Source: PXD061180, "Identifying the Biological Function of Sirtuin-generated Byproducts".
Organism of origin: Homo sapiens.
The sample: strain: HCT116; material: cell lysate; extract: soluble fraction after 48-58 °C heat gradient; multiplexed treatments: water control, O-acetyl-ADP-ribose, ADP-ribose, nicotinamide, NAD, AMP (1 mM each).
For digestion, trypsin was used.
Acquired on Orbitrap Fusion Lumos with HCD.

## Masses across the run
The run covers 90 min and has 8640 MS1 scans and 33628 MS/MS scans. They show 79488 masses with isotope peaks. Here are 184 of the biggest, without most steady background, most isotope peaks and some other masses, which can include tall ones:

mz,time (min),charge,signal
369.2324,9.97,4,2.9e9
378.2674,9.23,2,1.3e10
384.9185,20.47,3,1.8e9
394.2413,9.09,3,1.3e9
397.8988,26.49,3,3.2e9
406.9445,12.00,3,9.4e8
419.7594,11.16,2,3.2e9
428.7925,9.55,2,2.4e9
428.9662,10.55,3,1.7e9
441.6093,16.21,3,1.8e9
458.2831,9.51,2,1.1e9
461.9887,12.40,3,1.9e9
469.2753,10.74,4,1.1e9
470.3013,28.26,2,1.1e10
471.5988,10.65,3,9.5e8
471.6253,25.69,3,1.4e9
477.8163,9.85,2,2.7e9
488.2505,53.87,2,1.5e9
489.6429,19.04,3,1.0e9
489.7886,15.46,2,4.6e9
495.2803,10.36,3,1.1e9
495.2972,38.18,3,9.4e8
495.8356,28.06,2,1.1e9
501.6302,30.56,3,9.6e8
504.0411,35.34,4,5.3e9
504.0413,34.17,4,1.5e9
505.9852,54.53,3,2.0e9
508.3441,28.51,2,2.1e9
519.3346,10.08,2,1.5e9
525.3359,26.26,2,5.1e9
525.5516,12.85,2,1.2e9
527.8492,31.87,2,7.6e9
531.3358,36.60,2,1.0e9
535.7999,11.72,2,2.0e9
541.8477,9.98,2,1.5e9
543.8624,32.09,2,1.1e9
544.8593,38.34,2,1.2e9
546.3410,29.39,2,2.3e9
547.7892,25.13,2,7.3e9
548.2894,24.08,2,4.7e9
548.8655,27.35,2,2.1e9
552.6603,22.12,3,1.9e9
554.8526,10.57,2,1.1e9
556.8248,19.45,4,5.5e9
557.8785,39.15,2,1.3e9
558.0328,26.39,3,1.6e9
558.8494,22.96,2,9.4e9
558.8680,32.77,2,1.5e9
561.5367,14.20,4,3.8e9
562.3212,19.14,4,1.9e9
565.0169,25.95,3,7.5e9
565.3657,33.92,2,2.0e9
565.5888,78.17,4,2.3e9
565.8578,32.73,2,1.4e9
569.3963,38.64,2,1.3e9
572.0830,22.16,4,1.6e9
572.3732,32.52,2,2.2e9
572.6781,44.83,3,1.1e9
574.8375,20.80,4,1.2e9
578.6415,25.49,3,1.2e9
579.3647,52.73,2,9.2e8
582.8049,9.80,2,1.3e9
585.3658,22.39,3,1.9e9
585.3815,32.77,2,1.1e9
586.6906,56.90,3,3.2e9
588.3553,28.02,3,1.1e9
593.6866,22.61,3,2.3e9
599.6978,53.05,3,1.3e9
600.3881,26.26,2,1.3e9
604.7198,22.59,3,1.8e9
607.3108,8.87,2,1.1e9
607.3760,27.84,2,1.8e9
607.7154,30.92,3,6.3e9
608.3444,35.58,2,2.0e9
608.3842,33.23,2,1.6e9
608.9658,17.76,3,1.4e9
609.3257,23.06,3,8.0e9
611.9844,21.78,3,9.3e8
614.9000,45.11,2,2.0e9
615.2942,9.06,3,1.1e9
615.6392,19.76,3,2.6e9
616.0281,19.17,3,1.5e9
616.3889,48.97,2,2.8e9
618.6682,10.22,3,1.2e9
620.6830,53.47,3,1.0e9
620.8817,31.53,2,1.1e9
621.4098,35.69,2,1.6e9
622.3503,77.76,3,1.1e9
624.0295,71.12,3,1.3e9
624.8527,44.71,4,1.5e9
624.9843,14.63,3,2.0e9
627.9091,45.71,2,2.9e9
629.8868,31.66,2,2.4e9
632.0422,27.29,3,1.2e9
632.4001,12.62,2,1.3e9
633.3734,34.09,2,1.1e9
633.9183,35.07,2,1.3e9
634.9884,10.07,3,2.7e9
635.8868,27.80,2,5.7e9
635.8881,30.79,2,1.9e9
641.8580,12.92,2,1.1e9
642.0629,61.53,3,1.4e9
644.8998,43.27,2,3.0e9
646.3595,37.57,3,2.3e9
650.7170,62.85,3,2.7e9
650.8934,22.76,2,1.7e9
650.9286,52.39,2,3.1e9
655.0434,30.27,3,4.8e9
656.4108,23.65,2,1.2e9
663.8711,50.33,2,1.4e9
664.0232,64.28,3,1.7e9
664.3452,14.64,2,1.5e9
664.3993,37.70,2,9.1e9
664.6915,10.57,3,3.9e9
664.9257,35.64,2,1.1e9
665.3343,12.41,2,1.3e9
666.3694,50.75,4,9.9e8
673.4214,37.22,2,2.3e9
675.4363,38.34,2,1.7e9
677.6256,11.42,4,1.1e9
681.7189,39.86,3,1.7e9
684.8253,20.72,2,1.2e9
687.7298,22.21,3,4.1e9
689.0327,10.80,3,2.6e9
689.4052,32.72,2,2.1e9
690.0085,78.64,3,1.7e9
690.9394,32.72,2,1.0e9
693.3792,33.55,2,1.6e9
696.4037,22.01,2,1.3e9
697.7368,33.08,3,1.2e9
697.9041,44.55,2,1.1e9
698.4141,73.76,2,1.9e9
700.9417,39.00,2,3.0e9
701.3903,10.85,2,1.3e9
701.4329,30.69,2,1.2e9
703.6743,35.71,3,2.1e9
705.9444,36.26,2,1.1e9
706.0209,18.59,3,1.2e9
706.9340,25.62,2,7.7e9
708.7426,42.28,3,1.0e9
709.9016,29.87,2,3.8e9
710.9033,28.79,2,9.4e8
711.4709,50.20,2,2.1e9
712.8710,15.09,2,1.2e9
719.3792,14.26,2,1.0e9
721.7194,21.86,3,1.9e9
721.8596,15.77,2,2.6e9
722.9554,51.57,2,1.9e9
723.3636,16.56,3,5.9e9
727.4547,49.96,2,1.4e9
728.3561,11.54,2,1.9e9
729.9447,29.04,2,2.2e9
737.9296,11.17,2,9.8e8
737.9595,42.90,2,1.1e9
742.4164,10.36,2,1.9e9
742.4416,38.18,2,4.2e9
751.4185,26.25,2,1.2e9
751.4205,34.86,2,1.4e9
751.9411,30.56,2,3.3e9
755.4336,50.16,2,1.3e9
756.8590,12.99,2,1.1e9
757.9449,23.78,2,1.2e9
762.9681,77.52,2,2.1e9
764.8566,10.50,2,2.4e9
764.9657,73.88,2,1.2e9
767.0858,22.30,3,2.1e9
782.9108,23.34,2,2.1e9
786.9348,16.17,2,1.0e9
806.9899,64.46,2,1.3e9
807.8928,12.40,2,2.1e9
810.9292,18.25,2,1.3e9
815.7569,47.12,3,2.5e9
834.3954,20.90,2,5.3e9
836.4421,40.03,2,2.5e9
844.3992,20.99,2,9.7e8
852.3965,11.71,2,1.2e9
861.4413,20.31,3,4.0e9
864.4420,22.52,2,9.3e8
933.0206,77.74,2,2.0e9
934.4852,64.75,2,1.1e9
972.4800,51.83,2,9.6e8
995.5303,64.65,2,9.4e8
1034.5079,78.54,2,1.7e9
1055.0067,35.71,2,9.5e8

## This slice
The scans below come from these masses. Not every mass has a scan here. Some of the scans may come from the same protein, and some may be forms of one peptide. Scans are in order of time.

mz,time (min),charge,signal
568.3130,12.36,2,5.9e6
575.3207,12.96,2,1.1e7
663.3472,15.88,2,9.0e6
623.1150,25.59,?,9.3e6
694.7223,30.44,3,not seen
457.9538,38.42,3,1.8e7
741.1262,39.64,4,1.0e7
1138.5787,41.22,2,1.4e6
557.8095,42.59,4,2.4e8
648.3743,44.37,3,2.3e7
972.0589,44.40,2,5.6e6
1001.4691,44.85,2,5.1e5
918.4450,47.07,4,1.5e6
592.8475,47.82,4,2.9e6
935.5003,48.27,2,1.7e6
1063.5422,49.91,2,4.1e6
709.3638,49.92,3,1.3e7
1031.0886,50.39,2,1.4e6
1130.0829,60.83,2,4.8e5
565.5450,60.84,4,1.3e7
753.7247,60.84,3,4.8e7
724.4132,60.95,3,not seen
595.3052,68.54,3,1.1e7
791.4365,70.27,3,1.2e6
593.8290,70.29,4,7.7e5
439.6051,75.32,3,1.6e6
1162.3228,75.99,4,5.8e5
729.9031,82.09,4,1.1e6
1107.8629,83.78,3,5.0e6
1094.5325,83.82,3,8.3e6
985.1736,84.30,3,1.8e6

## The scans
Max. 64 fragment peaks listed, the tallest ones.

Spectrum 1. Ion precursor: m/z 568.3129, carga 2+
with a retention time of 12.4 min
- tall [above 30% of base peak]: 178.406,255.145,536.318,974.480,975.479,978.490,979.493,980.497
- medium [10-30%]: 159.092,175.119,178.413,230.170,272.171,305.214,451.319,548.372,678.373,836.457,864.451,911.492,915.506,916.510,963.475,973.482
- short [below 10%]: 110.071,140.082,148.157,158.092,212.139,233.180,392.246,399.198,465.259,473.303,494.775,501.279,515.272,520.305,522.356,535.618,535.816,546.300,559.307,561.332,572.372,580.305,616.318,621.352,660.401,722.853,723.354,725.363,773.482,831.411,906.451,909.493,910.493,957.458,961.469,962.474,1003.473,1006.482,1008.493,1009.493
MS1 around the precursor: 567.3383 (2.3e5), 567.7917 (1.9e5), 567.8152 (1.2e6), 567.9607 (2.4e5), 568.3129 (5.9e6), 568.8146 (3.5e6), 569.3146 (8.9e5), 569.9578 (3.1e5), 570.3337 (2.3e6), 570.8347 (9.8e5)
Fragment assignments:
- y1 +R, 175.119
- y2 +P, 272.171
- y4 +GW, 515.272
- y5 +T, 616.318
- b1 +[TMTpro]-S, 392.246
- b2 +Q, 520.305
- b3 +T, 621.352
- b4 +G, 678.373
- b5 +W, 864.451
- y1-NH3, 158.092
- y2-NH3, 255.145
- a5, 836.457
- p-H2O++, 559.307
- W immonium, 159.092
- intact tag, 305.214
Candidates:
- [TMTpro]-SQTGWPR: near certain, 99%
From: Cleavage and polyadenylation specificity factor subunit 5 (NUDT21, O43809)

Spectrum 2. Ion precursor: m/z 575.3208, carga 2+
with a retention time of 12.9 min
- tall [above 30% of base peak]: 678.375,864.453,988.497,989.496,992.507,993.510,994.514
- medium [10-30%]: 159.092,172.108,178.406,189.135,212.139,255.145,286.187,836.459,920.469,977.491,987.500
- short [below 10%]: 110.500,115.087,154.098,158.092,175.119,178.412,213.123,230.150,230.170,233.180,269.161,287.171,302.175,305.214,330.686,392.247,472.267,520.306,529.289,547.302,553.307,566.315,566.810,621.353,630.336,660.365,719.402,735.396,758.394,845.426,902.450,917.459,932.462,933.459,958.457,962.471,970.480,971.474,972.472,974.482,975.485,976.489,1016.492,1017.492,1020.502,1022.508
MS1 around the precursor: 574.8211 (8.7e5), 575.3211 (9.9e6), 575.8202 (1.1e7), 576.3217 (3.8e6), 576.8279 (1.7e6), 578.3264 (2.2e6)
Compared with scan 1, the neutral mass is about 14.02 Da heavier. The peaks in common include that scan's b1, b2, b3, b4 and b5. Moved by the same mass: that scan's y1 to 189.135, y2 to 286.187, y4 to 529.289, y5 to 630.336.
Fragment assignments:
- y1 +R[Methyl], 189.135
- y2 +P, 286.187
- y3 +W, 472.267
- y4 +G, 529.289
- y5 +T, 630.336
- y6 +Q, 758.394
- b1 +[TMTpro]-S, 392.247
- b2 +Q, 520.306
- b3 +T, 621.353
- b4 +G, 678.375
- b5 +W, 864.453
- y1-NH3, 172.108
- y2-NH3, 269.161
- b4-H2O, 660.365
- a5, 836.459
- p-H2O++, 566.315
- p-NH3++, 566.810
- W immonium, 159.092
- intact tag, 305.214
Candidates:
- [TMTpro]-SQTGWPR[Methyl]: very likely, 90%
From: Cleavage and polyadenylation specificity factor subunit 5 (NUDT21, O43809)

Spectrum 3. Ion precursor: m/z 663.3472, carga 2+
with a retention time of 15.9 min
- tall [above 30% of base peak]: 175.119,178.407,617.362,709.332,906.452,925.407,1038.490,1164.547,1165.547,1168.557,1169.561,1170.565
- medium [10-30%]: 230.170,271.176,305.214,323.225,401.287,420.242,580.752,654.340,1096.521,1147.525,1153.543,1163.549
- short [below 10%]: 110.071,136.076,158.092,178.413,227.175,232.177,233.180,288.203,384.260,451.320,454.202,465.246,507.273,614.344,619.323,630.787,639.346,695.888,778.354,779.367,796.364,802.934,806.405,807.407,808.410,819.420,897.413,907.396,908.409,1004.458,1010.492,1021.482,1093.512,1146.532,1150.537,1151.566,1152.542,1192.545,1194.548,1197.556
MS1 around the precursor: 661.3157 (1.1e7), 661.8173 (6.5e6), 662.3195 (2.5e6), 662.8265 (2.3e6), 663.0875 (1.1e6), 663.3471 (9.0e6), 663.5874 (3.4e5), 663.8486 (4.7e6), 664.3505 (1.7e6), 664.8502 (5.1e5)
Fragment assignments:
- y1 +R, 175.119
- y2 +L, 288.203
- y3 +L, 401.287
- y5 +SE, 617.362
- y7 +SD, 819.420
- y8 +S, 906.452
- b1 +[TMTpro]-D, 420.242
- b2 +S, 507.273
- b4 +SD, 709.332
- b5 +S, 796.364
- b6 +E, 925.407
- b7 +L, 1038.490
- b8 +L, 1151.566
- y1-NH3, 158.092
- y2-NH3, 271.176
- y3-NH3, 384.260
- b5-H2O, 778.354
- b6-H2O, 907.396
- a6, 897.413
- a7, 1010.492
- p-H2O++, 654.340
- intact tag, 305.214
Candidates:
- [TMTpro]-DSSDSELLR: near certain, 99%
From: Putative protein N-methyltransferase FAM86B1 (FAM86B1, Q8N7N1) (or a close relative)

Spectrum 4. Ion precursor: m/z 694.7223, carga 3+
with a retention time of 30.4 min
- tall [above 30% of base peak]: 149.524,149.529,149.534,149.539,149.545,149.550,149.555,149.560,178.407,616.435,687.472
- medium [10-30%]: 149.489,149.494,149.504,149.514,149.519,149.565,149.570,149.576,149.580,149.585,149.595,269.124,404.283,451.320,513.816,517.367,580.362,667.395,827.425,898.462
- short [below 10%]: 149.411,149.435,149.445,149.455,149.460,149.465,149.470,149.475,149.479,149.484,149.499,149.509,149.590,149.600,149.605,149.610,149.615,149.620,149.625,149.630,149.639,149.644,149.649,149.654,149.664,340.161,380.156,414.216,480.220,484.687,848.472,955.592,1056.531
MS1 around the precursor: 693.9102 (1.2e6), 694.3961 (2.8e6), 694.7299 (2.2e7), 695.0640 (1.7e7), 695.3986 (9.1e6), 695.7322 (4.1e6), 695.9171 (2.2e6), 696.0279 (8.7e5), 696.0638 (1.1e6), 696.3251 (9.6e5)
Fragment assignments:
- y1 +K[TMTpro], 451.320
- y2 +E, 580.362
- y3 +S, 667.395
- y4 +C[Carbamidomethyl], 827.425
- y4++, 414.216
- y5 +A, 898.462
- y7 +GT, 1056.531
- b1 +[TMTpro]-V, 404.283
- b2 +L, 517.367
- b3 +V, 616.435
- b4 +A, 687.472
- b7 +PGN, 955.592
- int(PGN), 269.124
- int(APGN), 340.161
Candidates:
- [TMTpro]-VLVAPGNAGTAC[Carbamidomethyl]SEK[TMTpro]: near certain, 99%
From: Trifunctional purine biosynthetic protein adenosine-3 (GART, P22102)

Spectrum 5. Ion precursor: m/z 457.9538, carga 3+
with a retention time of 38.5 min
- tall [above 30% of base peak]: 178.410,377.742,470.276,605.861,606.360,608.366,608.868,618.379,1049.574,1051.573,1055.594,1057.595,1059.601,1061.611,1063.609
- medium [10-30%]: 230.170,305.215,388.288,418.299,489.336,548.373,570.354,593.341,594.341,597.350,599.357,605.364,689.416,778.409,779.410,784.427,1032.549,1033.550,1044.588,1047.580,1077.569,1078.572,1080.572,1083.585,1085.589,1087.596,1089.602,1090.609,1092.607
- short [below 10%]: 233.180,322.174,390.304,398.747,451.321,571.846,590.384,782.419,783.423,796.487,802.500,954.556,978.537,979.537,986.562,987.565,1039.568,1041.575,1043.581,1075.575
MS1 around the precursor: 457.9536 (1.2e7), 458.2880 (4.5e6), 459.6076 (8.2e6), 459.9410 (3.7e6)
Fragment assignments: no assignments
Candidates: not identified

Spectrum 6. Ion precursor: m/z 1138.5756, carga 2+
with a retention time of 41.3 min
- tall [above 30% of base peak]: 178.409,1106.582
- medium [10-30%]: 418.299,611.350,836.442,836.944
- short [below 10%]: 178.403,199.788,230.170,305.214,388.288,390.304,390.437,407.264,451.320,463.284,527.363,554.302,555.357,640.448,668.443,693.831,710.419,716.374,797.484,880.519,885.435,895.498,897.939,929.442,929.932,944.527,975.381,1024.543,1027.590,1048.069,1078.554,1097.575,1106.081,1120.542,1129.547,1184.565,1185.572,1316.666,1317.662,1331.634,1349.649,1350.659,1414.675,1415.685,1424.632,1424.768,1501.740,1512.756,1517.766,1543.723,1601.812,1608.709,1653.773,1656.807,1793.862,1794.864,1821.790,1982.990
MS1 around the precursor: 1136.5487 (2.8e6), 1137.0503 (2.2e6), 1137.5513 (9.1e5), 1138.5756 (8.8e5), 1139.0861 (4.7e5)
Fragment assignments:
- y1 +K[TMTpro], 451.320
- y2 +C[Carbamidomethyl], 611.350
- y3 +V, 710.419
- y5 +GQ, 895.498
- y6 +E, 1024.543
- y7 +C[Carbamidomethyl], 1184.565
- y8 +F, 1331.634
- y12++, 929.442
- b1 +[TMTpro]-L, 418.299
- b2 +H, 555.357
- b3 +L, 668.443
- b4 +E, 797.484
- b5 +M[Oxidation], 944.527
- y9-CH4SO, 1414.675
- y10-CH4SO, 1543.723
- y11-CH4SO, 1656.807
- y12-CH4SO, 1793.862
- b5-CH4SO, 880.519
- b6-CH4SO, 1027.590
- b8-CH4SO, 1316.666
- b10-CH4SO, 1501.740
- a1, 390.304
- a2, 527.363
- a3, 640.448
- p-CH4SO++, 1106.081
- intact tag, 305.214
- p-CH4SO++ iso1, 1106.582
- y7 iso1, 1185.572
- b8-CH4SO iso1, 1317.662
- y9-CH4SO iso1, 1415.685
- y12-CH4SO iso1, 1794.864
Candidates:
- [TMTpro]-LHLEM[Oxidation]FC[Carbamidomethyl]EGQVC[Carbamidomethyl]K[TMTpro] isolated at M+1: very likely, 90%
From: Retinoid-binding protein 7 (RBP7, Q96R05)

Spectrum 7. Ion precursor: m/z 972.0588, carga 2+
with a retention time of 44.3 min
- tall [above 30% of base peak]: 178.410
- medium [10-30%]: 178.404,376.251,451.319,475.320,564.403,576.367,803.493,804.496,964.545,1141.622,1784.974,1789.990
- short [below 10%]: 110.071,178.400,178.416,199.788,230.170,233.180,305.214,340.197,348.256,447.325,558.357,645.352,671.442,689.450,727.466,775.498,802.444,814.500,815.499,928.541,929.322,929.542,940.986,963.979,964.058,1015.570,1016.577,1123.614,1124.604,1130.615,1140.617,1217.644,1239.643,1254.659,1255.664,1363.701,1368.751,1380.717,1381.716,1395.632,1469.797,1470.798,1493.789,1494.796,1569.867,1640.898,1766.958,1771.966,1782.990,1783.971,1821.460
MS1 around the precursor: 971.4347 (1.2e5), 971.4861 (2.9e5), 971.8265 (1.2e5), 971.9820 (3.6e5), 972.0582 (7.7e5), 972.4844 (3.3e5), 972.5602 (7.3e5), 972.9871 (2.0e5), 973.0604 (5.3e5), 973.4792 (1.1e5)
Fragment assignments:
- y1 +K[TMTpro], 451.319
- y2 +I, 564.403
- y3 +Y, 727.466
- y4 +S, 814.500
- y5 +N, 928.541
- y7 +PD, 1140.617
- y8 +N, 1254.659
- b1 +[TMTpro]-A, 376.251
- b2 +V, 475.320
- b3 +T, 576.367
- b4 +L, 689.450
- b5 +N, 803.493
- b7 +PD, 1015.570
- b3-H2O, 558.357
- b4-H2O, 671.442
- a1, 348.256
- a2, 447.325
- a5, 775.498
- intact tag, 305.214
- y5 iso1, 929.542
Candidates:
- [TMTpro]-AVTLNPDNSYIK[TMTpro]: near certain, 99%
From: Interferon-induced protein with tetratricopeptide repeats 5 (IFIT5, Q13325)

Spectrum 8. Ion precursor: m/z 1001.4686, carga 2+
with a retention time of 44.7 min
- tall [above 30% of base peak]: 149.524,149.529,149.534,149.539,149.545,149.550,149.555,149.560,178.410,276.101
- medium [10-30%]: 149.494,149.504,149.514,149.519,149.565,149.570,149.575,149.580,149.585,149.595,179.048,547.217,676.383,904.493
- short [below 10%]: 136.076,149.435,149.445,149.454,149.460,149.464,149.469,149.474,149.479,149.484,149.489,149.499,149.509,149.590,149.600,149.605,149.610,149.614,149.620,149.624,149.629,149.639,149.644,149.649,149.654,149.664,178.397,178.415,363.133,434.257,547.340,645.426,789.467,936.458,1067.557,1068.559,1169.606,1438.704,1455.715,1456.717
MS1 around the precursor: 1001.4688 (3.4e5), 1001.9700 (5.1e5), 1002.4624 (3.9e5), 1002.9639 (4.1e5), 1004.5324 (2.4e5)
Fragment assignments:
- y1 +C[Carbamidomethyl], 179.048
- y2 +P, 276.101
- y3 +S, 363.133
- y5 +PS, 547.217
- b1 +[TMTpro]-E, 434.257
- b2 +I, 547.340
- b3 +E, 676.383
- b4 +I, 789.467
- b5 +D, 904.493
- b6 +Y, 1067.557
- b10, 1455.715
- Y immonium, 136.076
- b6 iso1, 1068.559
Candidates:
- [TMTpro]-EIEIDYTGTEPSSPC[Carbamidomethyl]: near certain, 99%
From: Cell cycle control protein 50A (TMEM30A, Q9NV96)

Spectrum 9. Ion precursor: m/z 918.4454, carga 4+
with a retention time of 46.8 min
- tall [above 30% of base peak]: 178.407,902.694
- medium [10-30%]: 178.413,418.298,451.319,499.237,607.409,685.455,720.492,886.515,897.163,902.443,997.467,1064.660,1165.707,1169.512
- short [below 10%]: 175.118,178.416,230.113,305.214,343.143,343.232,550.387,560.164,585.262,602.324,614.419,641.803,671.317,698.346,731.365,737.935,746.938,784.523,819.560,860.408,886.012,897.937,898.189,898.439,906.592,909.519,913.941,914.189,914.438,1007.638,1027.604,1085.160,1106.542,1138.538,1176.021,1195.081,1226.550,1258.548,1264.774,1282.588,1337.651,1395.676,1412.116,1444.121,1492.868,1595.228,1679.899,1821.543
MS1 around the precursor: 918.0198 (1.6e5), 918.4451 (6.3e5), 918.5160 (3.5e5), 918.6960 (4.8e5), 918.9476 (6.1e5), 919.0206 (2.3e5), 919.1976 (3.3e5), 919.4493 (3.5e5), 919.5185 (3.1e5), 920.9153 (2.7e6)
Fragment assignments:
- y1 +R, 175.118
- y5, 602.324
- y6 +E, 731.365
- y7 +E, 860.408
- y8 +H, 997.467
- y8++, 499.237
- y10 +GD, 1169.512
- y10++, 585.262
- y11 +L, 1282.588
- y11++, 641.803
- y12 +L, 1395.676
- y12++, 698.346
- y22++, 1258.548
- y25++ +NEQ, 1444.121
- y29+++, 1085.160
- b1 +[TMTpro]-L, 418.298
- b3 +PV, 614.419
- b4 +A, 685.455
- b5 +V, 784.523
- b7 +NE, 1027.604
- b18++, 1138.538
- b19++ +L, 1195.081
- b22++ +LGD, 1337.651
- y22-CH4SO++, 1226.550
- y25-CH4SO++, 1412.116
- p-CH4SO++++, 902.443
- p-H2O++++, 913.941
- p-NH3++++, 914.189
- intact tag, 305.214
- p-CH4SO++++ iso1, 902.694
- p-NH3++++ iso1, 914.438
Candidates:
- [TMTpro]-LPVAVNEQTGNGERDEM[Oxidation]DLLGDHEENLAER: very likely, 90%
From: Protein PAT1 homolog 1 (PATL1, Q86TB9)

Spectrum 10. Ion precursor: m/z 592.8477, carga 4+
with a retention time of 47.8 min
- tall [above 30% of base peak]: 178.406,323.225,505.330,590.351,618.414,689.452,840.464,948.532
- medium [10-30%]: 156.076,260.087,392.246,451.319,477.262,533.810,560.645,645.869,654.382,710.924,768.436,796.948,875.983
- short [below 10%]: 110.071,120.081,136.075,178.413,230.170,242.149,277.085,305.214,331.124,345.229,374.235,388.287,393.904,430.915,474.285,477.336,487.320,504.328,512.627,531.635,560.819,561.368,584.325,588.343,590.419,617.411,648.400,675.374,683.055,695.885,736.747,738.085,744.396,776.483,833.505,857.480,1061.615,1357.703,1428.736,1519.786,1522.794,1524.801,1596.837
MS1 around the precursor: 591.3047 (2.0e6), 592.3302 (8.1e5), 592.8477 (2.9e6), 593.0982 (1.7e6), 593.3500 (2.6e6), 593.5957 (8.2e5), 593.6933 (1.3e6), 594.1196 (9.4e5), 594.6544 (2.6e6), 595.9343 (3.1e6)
Fragment assignments:
- y1 +K[TMTpro], 451.319
- y7++, 533.810
- y8++ +L, 590.351
- y10++ +AG, 654.382
- y15++, 875.983
- b2 +[TMTpro]-TV, 505.330
- b3 +L, 618.414
- b8, 1061.615
- y10-NH3++, 645.869
- b2-H2O, 487.320
- a2, 477.336
- a3, 590.419
- p-H2O++++, 588.343
- int(AGL), 242.149
- intact tag, 305.214
Candidates:
- [TMTpro]-TVLELGSGAGLTGLAIC[Carbamidomethyl]K[TMTpro]: long shot, 35%
From: Putative protein N-methyltransferase FAM86B1 (FAM86B1, Q8N7N1) (or a close relative), if the peptide is right

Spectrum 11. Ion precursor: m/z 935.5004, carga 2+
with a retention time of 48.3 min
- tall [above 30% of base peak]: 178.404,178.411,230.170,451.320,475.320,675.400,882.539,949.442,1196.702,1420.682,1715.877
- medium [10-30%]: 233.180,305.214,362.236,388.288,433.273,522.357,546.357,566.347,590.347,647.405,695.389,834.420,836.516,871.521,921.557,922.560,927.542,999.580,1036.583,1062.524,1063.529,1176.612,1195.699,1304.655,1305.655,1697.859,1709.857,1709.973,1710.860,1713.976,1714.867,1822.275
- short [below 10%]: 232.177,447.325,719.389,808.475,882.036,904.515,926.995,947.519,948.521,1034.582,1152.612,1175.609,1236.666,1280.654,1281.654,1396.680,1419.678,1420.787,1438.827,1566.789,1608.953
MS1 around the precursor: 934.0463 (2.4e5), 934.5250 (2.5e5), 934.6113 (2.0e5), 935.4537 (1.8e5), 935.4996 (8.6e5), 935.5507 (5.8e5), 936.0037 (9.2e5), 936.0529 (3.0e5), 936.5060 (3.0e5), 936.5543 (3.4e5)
Fragment assignments:
- y1 +K[TMTpro], 451.320
- y2 +D, 566.347
- y3 +E, 695.389
- y4 +L, 808.475
- y5 +L, 921.557
- y6 +D, 1036.583
- y8 +ED, 1280.654
- b1 +[TMTpro]-G, 362.236
- b2 +I, 475.320
- b3 +D, 590.347
- b4 +E, 719.389
- b5 +D, 834.420
- b6 +D, 949.442
- b7 +L, 1062.524
- b8 +L, 1175.609
- b9 +E, 1304.655
- b10 +D, 1419.678
- a2, 447.325
- p-NH3++, 926.995
- intact tag, 305.214
- y5 iso1, 922.560
- b7 iso1, 1063.529
- y8 iso1, 1281.654
- b9 iso1, 1305.655
Candidates:
- [TMTpro]-GIDEDDLLEDK[TMTpro]: near certain, 99%
From: Transcription initiation protein SPT3 homolog (SUPT3H, O75486)

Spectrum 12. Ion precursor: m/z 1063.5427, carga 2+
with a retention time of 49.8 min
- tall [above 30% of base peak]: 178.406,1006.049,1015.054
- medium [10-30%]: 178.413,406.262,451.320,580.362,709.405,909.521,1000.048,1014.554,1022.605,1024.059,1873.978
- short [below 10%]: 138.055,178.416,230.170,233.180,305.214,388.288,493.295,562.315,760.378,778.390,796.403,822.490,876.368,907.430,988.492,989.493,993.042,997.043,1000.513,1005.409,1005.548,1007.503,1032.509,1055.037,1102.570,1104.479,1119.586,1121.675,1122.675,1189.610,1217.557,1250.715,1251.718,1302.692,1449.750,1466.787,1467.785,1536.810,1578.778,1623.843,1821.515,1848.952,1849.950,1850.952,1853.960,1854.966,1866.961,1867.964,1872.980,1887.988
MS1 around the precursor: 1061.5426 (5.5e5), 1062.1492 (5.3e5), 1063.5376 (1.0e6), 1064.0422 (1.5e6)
Fragment assignments:
- y1 +K[TMTpro], 451.320
- y2 +E, 580.362
- y3 +E, 709.405
- y4 +L, 822.490
- y5 +S, 909.521
- y6 +L, 1022.605
- y7 +V, 1121.675
- y8 +E, 1250.715
- y10 +TD, 1466.787
- b1 +[TMTpro]-T, 406.262
- b2 +S, 493.295
- b5 +S[Phospho]TD, 876.368
- b6 +E, 1005.409
- b7 +V, 1104.479
- b8 +L, 1217.557
- b3-H3PO4, 562.315
- b5-H3PO4, 778.390
- b6-H3PO4, 907.430
- b8-H3PO4, 1119.586
- p-H3PO4++, 1014.554
- p-NH3++, 1055.037
- intact tag, 305.214
- y7 iso1, 1122.675
- y8 iso1, 1251.718
- y10 iso1, 1467.785
Candidates:
- [TMTpro]-TSS[Phospho]TDEVLSLEEK[TMTpro]: very likely, 95%
From: Isoform E47 of Transcription factor E2-alpha (TCF3, P15923-2)

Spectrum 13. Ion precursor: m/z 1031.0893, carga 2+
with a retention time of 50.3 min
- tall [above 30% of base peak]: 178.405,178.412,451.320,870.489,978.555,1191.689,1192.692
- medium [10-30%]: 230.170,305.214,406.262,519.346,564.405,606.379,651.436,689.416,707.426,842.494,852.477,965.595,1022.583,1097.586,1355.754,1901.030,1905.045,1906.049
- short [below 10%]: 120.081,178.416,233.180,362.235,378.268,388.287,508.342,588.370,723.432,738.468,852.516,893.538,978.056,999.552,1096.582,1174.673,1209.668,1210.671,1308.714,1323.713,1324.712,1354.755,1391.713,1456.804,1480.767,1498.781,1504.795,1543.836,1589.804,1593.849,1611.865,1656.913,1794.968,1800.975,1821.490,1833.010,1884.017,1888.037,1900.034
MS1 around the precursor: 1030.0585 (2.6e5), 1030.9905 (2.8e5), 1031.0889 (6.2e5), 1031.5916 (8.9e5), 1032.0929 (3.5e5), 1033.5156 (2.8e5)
Fragment assignments:
- y1 +K[TMTpro], 451.320
- y2 +I, 564.405
- y3 +S, 651.436
- y4 +S, 738.468
- y5 +N, 852.516
- y6 +L, 965.595
- y8 +PE, 1191.689
- y9 +Y, 1354.755
- b1 +[TMTpro]-T, 406.262
- b2 +L, 519.346
- b3 +S, 606.379
- b4 +T, 707.426
- b5 +Y, 870.489
- b7 +PE, 1096.582
- b8 +L, 1209.668
- b9 +N, 1323.713
- y8-NH3, 1174.673
- b3-H2O, 588.370
- b4-H2O, 689.416
- b5-H2O, 852.477
- a1, 378.268
- a5, 842.494
- p-NH3++, 1022.583
- intact tag, 305.214
- y8 iso1, 1192.692
- b8 iso1, 1210.671
- b9 iso1, 1324.712
Candidates:
- [TMTpro]-TLSTYPELNSSIK[TMTpro]: near certain, 99%
From: Vacuolar protein sorting-associated protein 26B (VPS26B, Q4G0F5)

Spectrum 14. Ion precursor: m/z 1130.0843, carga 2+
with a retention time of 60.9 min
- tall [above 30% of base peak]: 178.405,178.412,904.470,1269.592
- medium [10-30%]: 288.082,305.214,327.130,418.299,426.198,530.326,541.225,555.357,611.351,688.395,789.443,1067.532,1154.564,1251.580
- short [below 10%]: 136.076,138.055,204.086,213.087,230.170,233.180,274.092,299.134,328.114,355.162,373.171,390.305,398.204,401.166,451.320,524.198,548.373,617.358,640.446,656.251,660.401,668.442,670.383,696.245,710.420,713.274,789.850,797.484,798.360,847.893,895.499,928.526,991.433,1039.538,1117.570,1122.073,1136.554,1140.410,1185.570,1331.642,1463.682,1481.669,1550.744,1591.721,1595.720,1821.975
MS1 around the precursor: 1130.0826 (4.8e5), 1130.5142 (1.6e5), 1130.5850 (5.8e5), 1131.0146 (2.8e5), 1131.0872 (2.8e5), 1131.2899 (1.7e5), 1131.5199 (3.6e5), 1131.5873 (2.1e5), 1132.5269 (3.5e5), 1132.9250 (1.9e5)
Fragment assignments:
- y1 +K[TMTpro], 451.320
- y2 +C[Carbamidomethyl], 611.351
- y3 +V, 710.420
- y5 +GQ, 895.499
- y8 +FC[Carbamidomethyl]E, 1331.642
- y10 +EM, 1591.721
- b1 +[TMTpro]-L, 418.299
- b2 +H, 555.357
- b3 +L, 668.442
- b4 +E, 797.484
- b5 +M, 928.526
- a1, 390.305
- a3, 640.446
- intact tag, 305.214
Candidates:
- [TMTpro]-LHLEMFC[Carbamidomethyl]EGQVC[Carbamidomethyl]K[TMTpro]: very likely, 90%
From: Retinoid-binding protein 7 (RBP7, Q96R05)

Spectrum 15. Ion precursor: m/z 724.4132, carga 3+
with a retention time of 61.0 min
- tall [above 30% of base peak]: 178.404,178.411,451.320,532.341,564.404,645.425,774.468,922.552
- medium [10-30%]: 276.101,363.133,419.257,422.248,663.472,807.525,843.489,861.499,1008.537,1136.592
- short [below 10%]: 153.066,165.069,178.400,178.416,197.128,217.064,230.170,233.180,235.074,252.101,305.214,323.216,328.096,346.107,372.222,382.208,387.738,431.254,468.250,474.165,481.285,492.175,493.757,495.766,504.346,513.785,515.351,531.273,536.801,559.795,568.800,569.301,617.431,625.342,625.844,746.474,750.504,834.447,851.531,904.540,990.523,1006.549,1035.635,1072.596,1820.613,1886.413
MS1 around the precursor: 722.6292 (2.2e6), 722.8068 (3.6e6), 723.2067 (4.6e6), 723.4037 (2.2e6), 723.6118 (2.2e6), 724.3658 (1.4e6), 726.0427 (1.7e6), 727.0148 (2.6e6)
Fragment assignments:
- y1 +K[TMTpro], 451.320
- y2 +L, 564.404
- y3 +V, 663.472
- y4 +S, 750.504
- y5 +G, 807.525
- y6 +N[Deamidated], 922.552
- y7 +I, 1035.635
- b1 +[TMTpro]-N, 419.257
- b2 +L, 532.341
- b3 +I, 645.425
- b4 +E, 774.468
- b5 +S, 861.499
- b6 +M[Oxidation], 1008.537
- b7 +Q, 1136.592
- y6-H2O, 904.540
- b5-H2O, 843.489
- b6-H2O, 990.523
- b7-CH4SO, 1072.596
- a2, 504.346
- a3, 617.431
- a4, 746.474
- int(SM[Oxidation]-H2O), 217.064
- int(SM[Oxidation]), 235.074
- int(M[Oxidation]Q), 276.101
- int(SM[Oxidation]Q), 363.133
- int(ESM[Oxidation]Q), 492.175
- intact tag, 305.214
Candidates:
- [TMTpro]-NLIESM[Oxidation]QIN[Deamidated]GSVLK[TMTpro]: near certain, 99%
From: Trifunctional purine biosynthetic protein adenosine-3 (GART, P22102)

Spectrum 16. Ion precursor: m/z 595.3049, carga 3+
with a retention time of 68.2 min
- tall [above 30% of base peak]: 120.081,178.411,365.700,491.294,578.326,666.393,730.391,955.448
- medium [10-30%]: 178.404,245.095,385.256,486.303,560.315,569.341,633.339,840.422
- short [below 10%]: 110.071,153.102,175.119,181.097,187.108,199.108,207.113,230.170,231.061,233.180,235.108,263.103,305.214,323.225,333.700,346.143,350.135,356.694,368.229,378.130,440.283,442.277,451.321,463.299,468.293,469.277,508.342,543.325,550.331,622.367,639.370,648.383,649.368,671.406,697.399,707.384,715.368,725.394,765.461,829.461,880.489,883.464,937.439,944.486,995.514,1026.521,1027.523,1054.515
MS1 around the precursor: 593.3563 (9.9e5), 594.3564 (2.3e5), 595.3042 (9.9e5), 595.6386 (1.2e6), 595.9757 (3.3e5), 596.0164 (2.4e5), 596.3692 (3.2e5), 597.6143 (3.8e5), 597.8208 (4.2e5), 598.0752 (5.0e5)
Fragment assignments:
- y1 +R, 175.119
- y3 +PL, 385.256
- y4 +T, 486.303
- y5 +M[Oxidation], 633.339
- y6 +P, 730.391
- y6++, 365.700
- y7 +V, 829.461
- y8 +D, 944.486
- b1 +[TMTpro]-W, 491.294
- b2 +S, 578.326
- b3 +F, 725.394
- b4 +D, 840.422
- b5 +D, 955.448
- b6 +V, 1054.515
- y3-NH3, 368.229
- y4-H2O, 468.293
- y4-NH3, 469.277
- y5-CH4SO, 569.341
- y6-CH4SO, 666.393
- y6-CH4SO++, 333.700
- y6-H2O++, 356.694
- y7-CH4SO, 765.461
- y8-CH4SO, 880.489
- y9-CH4SO, 995.514
- b2-H2O, 560.315
- b3-H2O, 707.384
- b5-H2O, 937.439
- a1, 463.299
- a2, 550.331
- a3, 697.399
- a6, 1026.521
- int(TP-H2O), 181.097
- int(TP), 199.108
- int(SF-CO), 207.113
- int(DD), 231.061
- int(SF), 235.108
- int(PM[Oxidation]), 245.095
- int(FD), 263.103
- int(PM[Oxidation]T), 346.143
- int(SFD), 350.135
- int(FDD), 378.130
- F immonium, 120.081
- intact tag, 305.214
- a6 iso1, 1027.523
Candidates:
- [TMTpro]-WSFDDVPM[Oxidation]TPLR: near certain, 99%
From: BRCA2 and CDKN1A-interacting protein (BCCIP, Q9P287)

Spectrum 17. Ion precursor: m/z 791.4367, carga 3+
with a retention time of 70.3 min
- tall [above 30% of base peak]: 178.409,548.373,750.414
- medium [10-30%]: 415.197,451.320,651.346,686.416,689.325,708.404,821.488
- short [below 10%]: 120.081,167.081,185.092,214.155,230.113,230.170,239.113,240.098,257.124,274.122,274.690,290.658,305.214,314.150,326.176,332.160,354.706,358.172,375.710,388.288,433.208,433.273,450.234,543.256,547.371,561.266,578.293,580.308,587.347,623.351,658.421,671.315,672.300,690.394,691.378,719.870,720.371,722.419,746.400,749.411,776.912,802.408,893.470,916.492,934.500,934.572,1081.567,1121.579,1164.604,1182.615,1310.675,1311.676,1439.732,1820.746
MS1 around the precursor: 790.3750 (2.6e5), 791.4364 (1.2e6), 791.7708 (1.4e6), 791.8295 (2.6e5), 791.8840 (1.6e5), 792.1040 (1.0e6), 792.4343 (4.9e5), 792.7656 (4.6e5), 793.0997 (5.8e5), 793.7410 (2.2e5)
Fragment assignments:
- y1 +K[TMTpro], 451.320
- y2 +P, 548.373
- y2++, 274.690
- y3 +C[Carbamidomethyl], 708.404
- y3++, 354.706
- y4 +L, 821.488
- y5 +I, 934.572
- b1 +[TMTpro]-Q, 433.273
- b2 +M[Oxidation], 580.308
- b3 +A, 651.346
- b4 +V, 750.414
- b6 +PS, 934.500
- b7 +F, 1081.567
- b8 +T, 1182.615
- b9 +Q, 1310.675
- y3-H2O, 690.394
- y3-NH3, 691.378
- b3-CH4SO, 587.347
- b4-CH4SO, 686.416
- b6-H2O, 916.492
- b8-H2O, 1164.604
- a3, 623.351
- a4, 722.419
- int(PS-H2O), 167.081
- int(PS), 185.092
- int(TQ), 230.113
- int(QQ), 257.124
- int(LC[Carbamidomethyl]), 274.122
- int(PSF-H2O), 314.150
- int(PSF), 332.160
- int(TQQ), 358.172
- int(PSFT), 433.208
- int(PSFTQ), 561.266
- int(PSFTQQ), 689.325
- F immonium, 120.081
- intact tag, 305.214
- b9 iso1, 1311.676
Candidates:
- [TMTpro]-QM[Oxidation]AVPSFTQQILC[Carbamidomethyl]PK[TMTpro]: near certain, 99%
From: Protein PAT1 homolog 1 (PATL1, Q86TB9)

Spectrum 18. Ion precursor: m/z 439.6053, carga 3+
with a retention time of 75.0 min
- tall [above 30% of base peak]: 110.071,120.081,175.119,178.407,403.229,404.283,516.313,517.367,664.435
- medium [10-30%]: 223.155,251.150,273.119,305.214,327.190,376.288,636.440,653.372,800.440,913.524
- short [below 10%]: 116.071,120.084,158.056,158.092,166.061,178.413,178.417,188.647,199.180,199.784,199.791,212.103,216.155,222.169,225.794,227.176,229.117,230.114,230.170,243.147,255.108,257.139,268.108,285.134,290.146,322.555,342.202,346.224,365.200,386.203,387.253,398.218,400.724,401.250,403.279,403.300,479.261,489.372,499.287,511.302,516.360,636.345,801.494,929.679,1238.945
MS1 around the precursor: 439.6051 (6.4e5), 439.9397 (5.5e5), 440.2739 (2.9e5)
Fragment assignments:
- y1 +R, 175.119
- y2 +D, 290.146
- y3 +L, 403.229
- y4 +L, 516.313
- y5 +H, 653.372
- y5++, 327.190
- y6 +F, 800.440
- y6++, 400.724
- y7 +L, 913.524
- b1 +[TMTpro]-V, 404.283
- b2 +L, 517.367
- b3 +F, 664.435
- b4 +H, 801.494
- b4++, 401.250
- y1-NH3, 158.092
- y2-NH3, 273.119
- y3-NH3, 386.203
- y4-NH3, 499.287
- y5-NH3, 636.345
- a1, 376.288
- a2, 489.372
- a3, 636.440
- int(LL-CO), 199.180
- int(HL-CO), 223.155
- int(LL), 227.176
- int(LD), 229.117
- int(HL), 251.150
- int(FH-CO), 257.139
- int(FH), 285.134
- int(LLD), 342.202
- int(LFH), 398.218
- int(HLLD), 479.261
- int(LFHL), 511.302
- H immonium, 110.071
- F immonium, 120.081
- intact tag, 305.214
Candidates:
- [TMTpro]-VLFHLLDR: near certain, 99%
From: Protein MON2 homolog (MON2, Q7Z3U7)

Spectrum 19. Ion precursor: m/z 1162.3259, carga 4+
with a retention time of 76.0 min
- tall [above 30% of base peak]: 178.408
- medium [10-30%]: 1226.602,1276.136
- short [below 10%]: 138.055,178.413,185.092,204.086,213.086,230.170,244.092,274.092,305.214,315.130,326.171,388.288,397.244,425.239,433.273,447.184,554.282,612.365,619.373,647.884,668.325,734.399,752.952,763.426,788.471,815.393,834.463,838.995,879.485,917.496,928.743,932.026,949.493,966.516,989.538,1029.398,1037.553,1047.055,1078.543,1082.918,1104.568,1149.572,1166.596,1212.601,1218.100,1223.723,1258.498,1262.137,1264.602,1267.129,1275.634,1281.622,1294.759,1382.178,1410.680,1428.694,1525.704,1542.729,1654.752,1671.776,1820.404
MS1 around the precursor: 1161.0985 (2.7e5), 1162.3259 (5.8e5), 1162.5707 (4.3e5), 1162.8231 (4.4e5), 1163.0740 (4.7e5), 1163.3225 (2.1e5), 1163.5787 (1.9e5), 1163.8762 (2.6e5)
Fragment assignments:
- y4, 447.184
- y5 +K[TMTpro], 879.485
- y6 +S, 966.516
- y7 +A, 1037.553
- y8 +E, 1166.596
- y9 +D, 1281.622
- y10 +F, 1428.694
- y11 +N, 1542.729
- y12 +E, 1671.776
- b1 +[TMTpro]-Q, 433.273
- b3 +SV, 619.373
- b4 +D, 734.399
- b6 +GK[TMTpro], 1223.723
- b6++, 612.365
- b7 +A, 1294.759
- b7++, 647.884
- b9++ +PL, 752.952
- b10++ +A, 788.471
- b11++ +T, 838.995
- b13++ +GE, 932.026
- b14++ +D, 989.538
- b15++ +D, 1047.055
- b16++ +D, 1104.568
- b18++ +DE, 1226.602
- b19++ +V, 1276.136
- b21++ +PD, 1382.178
- y3-H2O, 315.130
- y6-NH3, 949.493
- y8-NH3, 1149.572
- y9-NH3, 1264.602
- y10-H2O, 1410.680
- y11-NH3, 1525.704
- y12-NH3, 1654.752
- b19-H2O++, 1267.129
- int(PD-CO), 185.092
- int(PD), 213.086
- int(EN), 244.092
- int(EVP), 326.171
- int(VPDL), 425.239
- int(PDLVE), 554.282
- int(PDLVEN), 668.325
- int(SK[TMTpro]NE), 763.426
- intact tag, 305.214
Candidates:
- [TMTpro]-QSVDGK[TMTpro]APLATGEDDDDEVPDLVENFDEASK[TMTpro]NEAN: near certain, 99%
From: Transcription factor BTF3 (BTF3, P20290)

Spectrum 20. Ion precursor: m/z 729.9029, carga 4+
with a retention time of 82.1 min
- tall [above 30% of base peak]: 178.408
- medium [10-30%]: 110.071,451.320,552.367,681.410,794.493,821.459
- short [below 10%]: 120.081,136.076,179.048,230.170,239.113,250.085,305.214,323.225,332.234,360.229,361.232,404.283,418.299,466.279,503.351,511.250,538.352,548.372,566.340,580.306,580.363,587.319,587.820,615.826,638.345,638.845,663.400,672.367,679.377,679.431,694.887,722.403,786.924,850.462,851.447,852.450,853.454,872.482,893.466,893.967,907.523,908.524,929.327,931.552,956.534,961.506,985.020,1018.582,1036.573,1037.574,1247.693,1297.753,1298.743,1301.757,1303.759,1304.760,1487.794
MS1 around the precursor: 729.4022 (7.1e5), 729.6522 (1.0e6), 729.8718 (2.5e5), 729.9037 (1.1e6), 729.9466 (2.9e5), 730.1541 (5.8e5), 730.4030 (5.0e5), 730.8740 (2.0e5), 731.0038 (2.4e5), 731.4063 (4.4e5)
Fragment assignments: no assignments
Candidates: unidentified

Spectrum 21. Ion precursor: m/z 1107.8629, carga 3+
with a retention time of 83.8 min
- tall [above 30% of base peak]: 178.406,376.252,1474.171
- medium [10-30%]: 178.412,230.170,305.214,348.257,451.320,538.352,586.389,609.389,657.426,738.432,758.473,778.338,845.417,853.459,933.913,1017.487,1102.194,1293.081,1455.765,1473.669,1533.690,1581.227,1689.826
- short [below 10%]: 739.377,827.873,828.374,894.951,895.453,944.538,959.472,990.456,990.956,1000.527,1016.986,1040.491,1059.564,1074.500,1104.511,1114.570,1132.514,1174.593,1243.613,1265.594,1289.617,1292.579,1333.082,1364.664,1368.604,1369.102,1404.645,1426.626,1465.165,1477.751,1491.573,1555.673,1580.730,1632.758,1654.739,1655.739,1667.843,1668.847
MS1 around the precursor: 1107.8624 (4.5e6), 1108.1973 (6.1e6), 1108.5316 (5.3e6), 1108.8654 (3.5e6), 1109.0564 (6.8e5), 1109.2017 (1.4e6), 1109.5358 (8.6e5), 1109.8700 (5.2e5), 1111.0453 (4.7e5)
Fragment assignments: no assignments
Candidates: no confident match

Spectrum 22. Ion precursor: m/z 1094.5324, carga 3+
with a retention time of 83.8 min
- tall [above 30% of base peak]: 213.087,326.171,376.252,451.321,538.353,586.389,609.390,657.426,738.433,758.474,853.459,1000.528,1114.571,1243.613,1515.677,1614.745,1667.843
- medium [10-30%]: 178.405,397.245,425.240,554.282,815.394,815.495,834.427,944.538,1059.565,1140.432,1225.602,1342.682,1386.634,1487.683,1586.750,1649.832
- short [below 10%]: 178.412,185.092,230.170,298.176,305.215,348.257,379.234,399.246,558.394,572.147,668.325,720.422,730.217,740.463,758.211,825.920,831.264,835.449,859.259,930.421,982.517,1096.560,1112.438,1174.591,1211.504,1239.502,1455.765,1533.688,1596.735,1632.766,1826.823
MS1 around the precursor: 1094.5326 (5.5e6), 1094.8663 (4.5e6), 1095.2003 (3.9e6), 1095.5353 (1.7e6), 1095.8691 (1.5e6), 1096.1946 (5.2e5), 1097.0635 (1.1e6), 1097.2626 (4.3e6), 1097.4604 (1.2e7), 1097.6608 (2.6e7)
Fragment assignments: no assignments
Candidates: no peptide assigned

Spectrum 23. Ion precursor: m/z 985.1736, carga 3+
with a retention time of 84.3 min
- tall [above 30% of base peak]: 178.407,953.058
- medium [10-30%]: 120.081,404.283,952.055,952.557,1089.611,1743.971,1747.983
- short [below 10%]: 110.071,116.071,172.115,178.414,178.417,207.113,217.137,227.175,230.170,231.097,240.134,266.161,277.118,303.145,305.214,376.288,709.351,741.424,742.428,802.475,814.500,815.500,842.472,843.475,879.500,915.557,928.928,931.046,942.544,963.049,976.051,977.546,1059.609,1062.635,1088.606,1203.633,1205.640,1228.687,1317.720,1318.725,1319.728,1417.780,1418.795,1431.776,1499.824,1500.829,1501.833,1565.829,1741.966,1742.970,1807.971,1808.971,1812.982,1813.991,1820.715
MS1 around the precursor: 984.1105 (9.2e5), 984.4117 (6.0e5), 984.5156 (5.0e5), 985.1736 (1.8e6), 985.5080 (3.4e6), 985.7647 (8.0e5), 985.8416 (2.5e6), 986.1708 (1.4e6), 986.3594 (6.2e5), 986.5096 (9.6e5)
Fragment assignments:
- y2 +HF, 303.145
- b5, 802.475
- b6 +I, 915.557
- b8 +SG, 1059.609
- H immonium, 110.071
- F immonium, 120.081
- intact tag, 305.214
Candidates:
- [TMTpro]-LGVNNISGIEEVNM[Oxidation]FTNQGTVIHF: toss-up, 60%
From: Transcription factor BTF3 (BTF3, P20290), if the peptide is right

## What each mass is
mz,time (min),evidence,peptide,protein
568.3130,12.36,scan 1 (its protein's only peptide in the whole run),[TMTpro]-SQTGWPR,NUDT21 (rests on one peptide)
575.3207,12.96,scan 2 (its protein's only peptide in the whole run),[TMTpro]-SQTGWPR[Methyl],NUDT21 (rests on one peptide)
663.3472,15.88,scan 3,[TMTpro]-DSSDSELLR,FAM86B1 (or a close relative)
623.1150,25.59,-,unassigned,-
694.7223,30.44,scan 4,[TMTpro]-VLVAPGNAGTAC[Carbamidomethyl]SEK[TMTpro],GART
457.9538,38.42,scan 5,unassigned,-
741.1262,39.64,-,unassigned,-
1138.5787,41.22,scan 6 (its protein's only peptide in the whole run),[TMTpro]-LHLEM[Oxidation]FC[Carbamidomethyl]EGQVC[Carbamidomethyl]K[TMTpro] isolated at M+1,RBP7 (rests on one peptide)
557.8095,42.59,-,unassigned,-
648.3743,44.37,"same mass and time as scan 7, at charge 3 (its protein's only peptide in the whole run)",[TMTpro]-AVTLNPDNSYIK[TMTpro],IFIT5 (rests on one peptide)
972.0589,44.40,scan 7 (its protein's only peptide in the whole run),[TMTpro]-AVTLNPDNSYIK[TMTpro],IFIT5 (rests on one peptide)
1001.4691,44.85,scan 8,[TMTpro]-EIEIDYTGTEPSSPC[Carbamidomethyl],TMEM30A
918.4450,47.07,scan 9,[TMTpro]-LPVAVNEQTGNGERDEM[Oxidation]DLLGDHEENLAER,PATL1
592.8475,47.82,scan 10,[TMTpro]-TVLELGSGAGLTGLAIC[Carbamidomethyl]K[TMTpro] (only a guess),"FAM86B1 (or a close relative), if the peptide is right"
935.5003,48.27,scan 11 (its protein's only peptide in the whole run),[TMTpro]-GIDEDDLLEDK[TMTpro],SUPT3H (rests on one peptide)
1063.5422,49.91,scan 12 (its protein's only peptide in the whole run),[TMTpro]-TSS[Phospho]TDEVLSLEEK[TMTpro],TCF3 (rests on one peptide)
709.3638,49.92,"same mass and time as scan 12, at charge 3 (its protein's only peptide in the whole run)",[TMTpro]-TSS[Phospho]TDEVLSLEEK[TMTpro],TCF3 (rests on one peptide)
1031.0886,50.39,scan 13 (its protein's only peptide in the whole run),[TMTpro]-TLSTYPELNSSIK[TMTpro],VPS26B (rests on one peptide)
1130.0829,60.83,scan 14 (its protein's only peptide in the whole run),[TMTpro]-LHLEMFC[Carbamidomethyl]EGQVC[Carbamidomethyl]K[TMTpro],RBP7 (rests on one peptide)
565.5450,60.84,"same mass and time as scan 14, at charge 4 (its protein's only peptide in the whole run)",[TMTpro]-LHLEMFC[Carbamidomethyl]EGQVC[Carbamidomethyl]K[TMTpro],RBP7 (rests on one peptide)
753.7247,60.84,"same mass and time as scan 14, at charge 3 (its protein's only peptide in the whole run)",[TMTpro]-LHLEMFC[Carbamidomethyl]EGQVC[Carbamidomethyl]K[TMTpro],RBP7 (rests on one peptide)
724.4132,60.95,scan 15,[TMTpro]-NLIESM[Oxidation]QIN[Deamidated]GSVLK[TMTpro],GART
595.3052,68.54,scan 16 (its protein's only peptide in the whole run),[TMTpro]-WSFDDVPM[Oxidation]TPLR,BCCIP (rests on one peptide)
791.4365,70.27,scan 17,[TMTpro]-QM[Oxidation]AVPSFTQQILC[Carbamidomethyl]PK[TMTpro],PATL1
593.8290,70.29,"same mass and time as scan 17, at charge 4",[TMTpro]-QM[Oxidation]AVPSFTQQILC[Carbamidomethyl]PK[TMTpro],PATL1
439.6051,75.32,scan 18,[TMTpro]-VLFHLLDR,MON2
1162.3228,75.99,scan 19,[TMTpro]-QSVDGK[TMTpro]APLATGEDDDDEVPDLVENFDEASK[TMTpro]NEAN,BTF3
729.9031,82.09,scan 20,unassigned,-
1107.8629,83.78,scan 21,unassigned,-
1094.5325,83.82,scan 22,unassigned,-
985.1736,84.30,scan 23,[TMTpro]-LGVNNISGIEEVNM[Oxidation]FTNQGTVIHF (uncertain),"BTF3, if the peptide is right"

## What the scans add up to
- Scans 4 and 15: 2 peptides of Trifunctional purine biosynthetic protein adenosine-3 (GART, P22102). These scans cover residues 30-44 and 780-793 of its 1010 residues.
- Scans 9 and 17: 2 peptides of Protein PAT1 homolog 1 (PATL1, Q86TB9). These scans cover residues 60-89 and 198-212 of its 770 residues.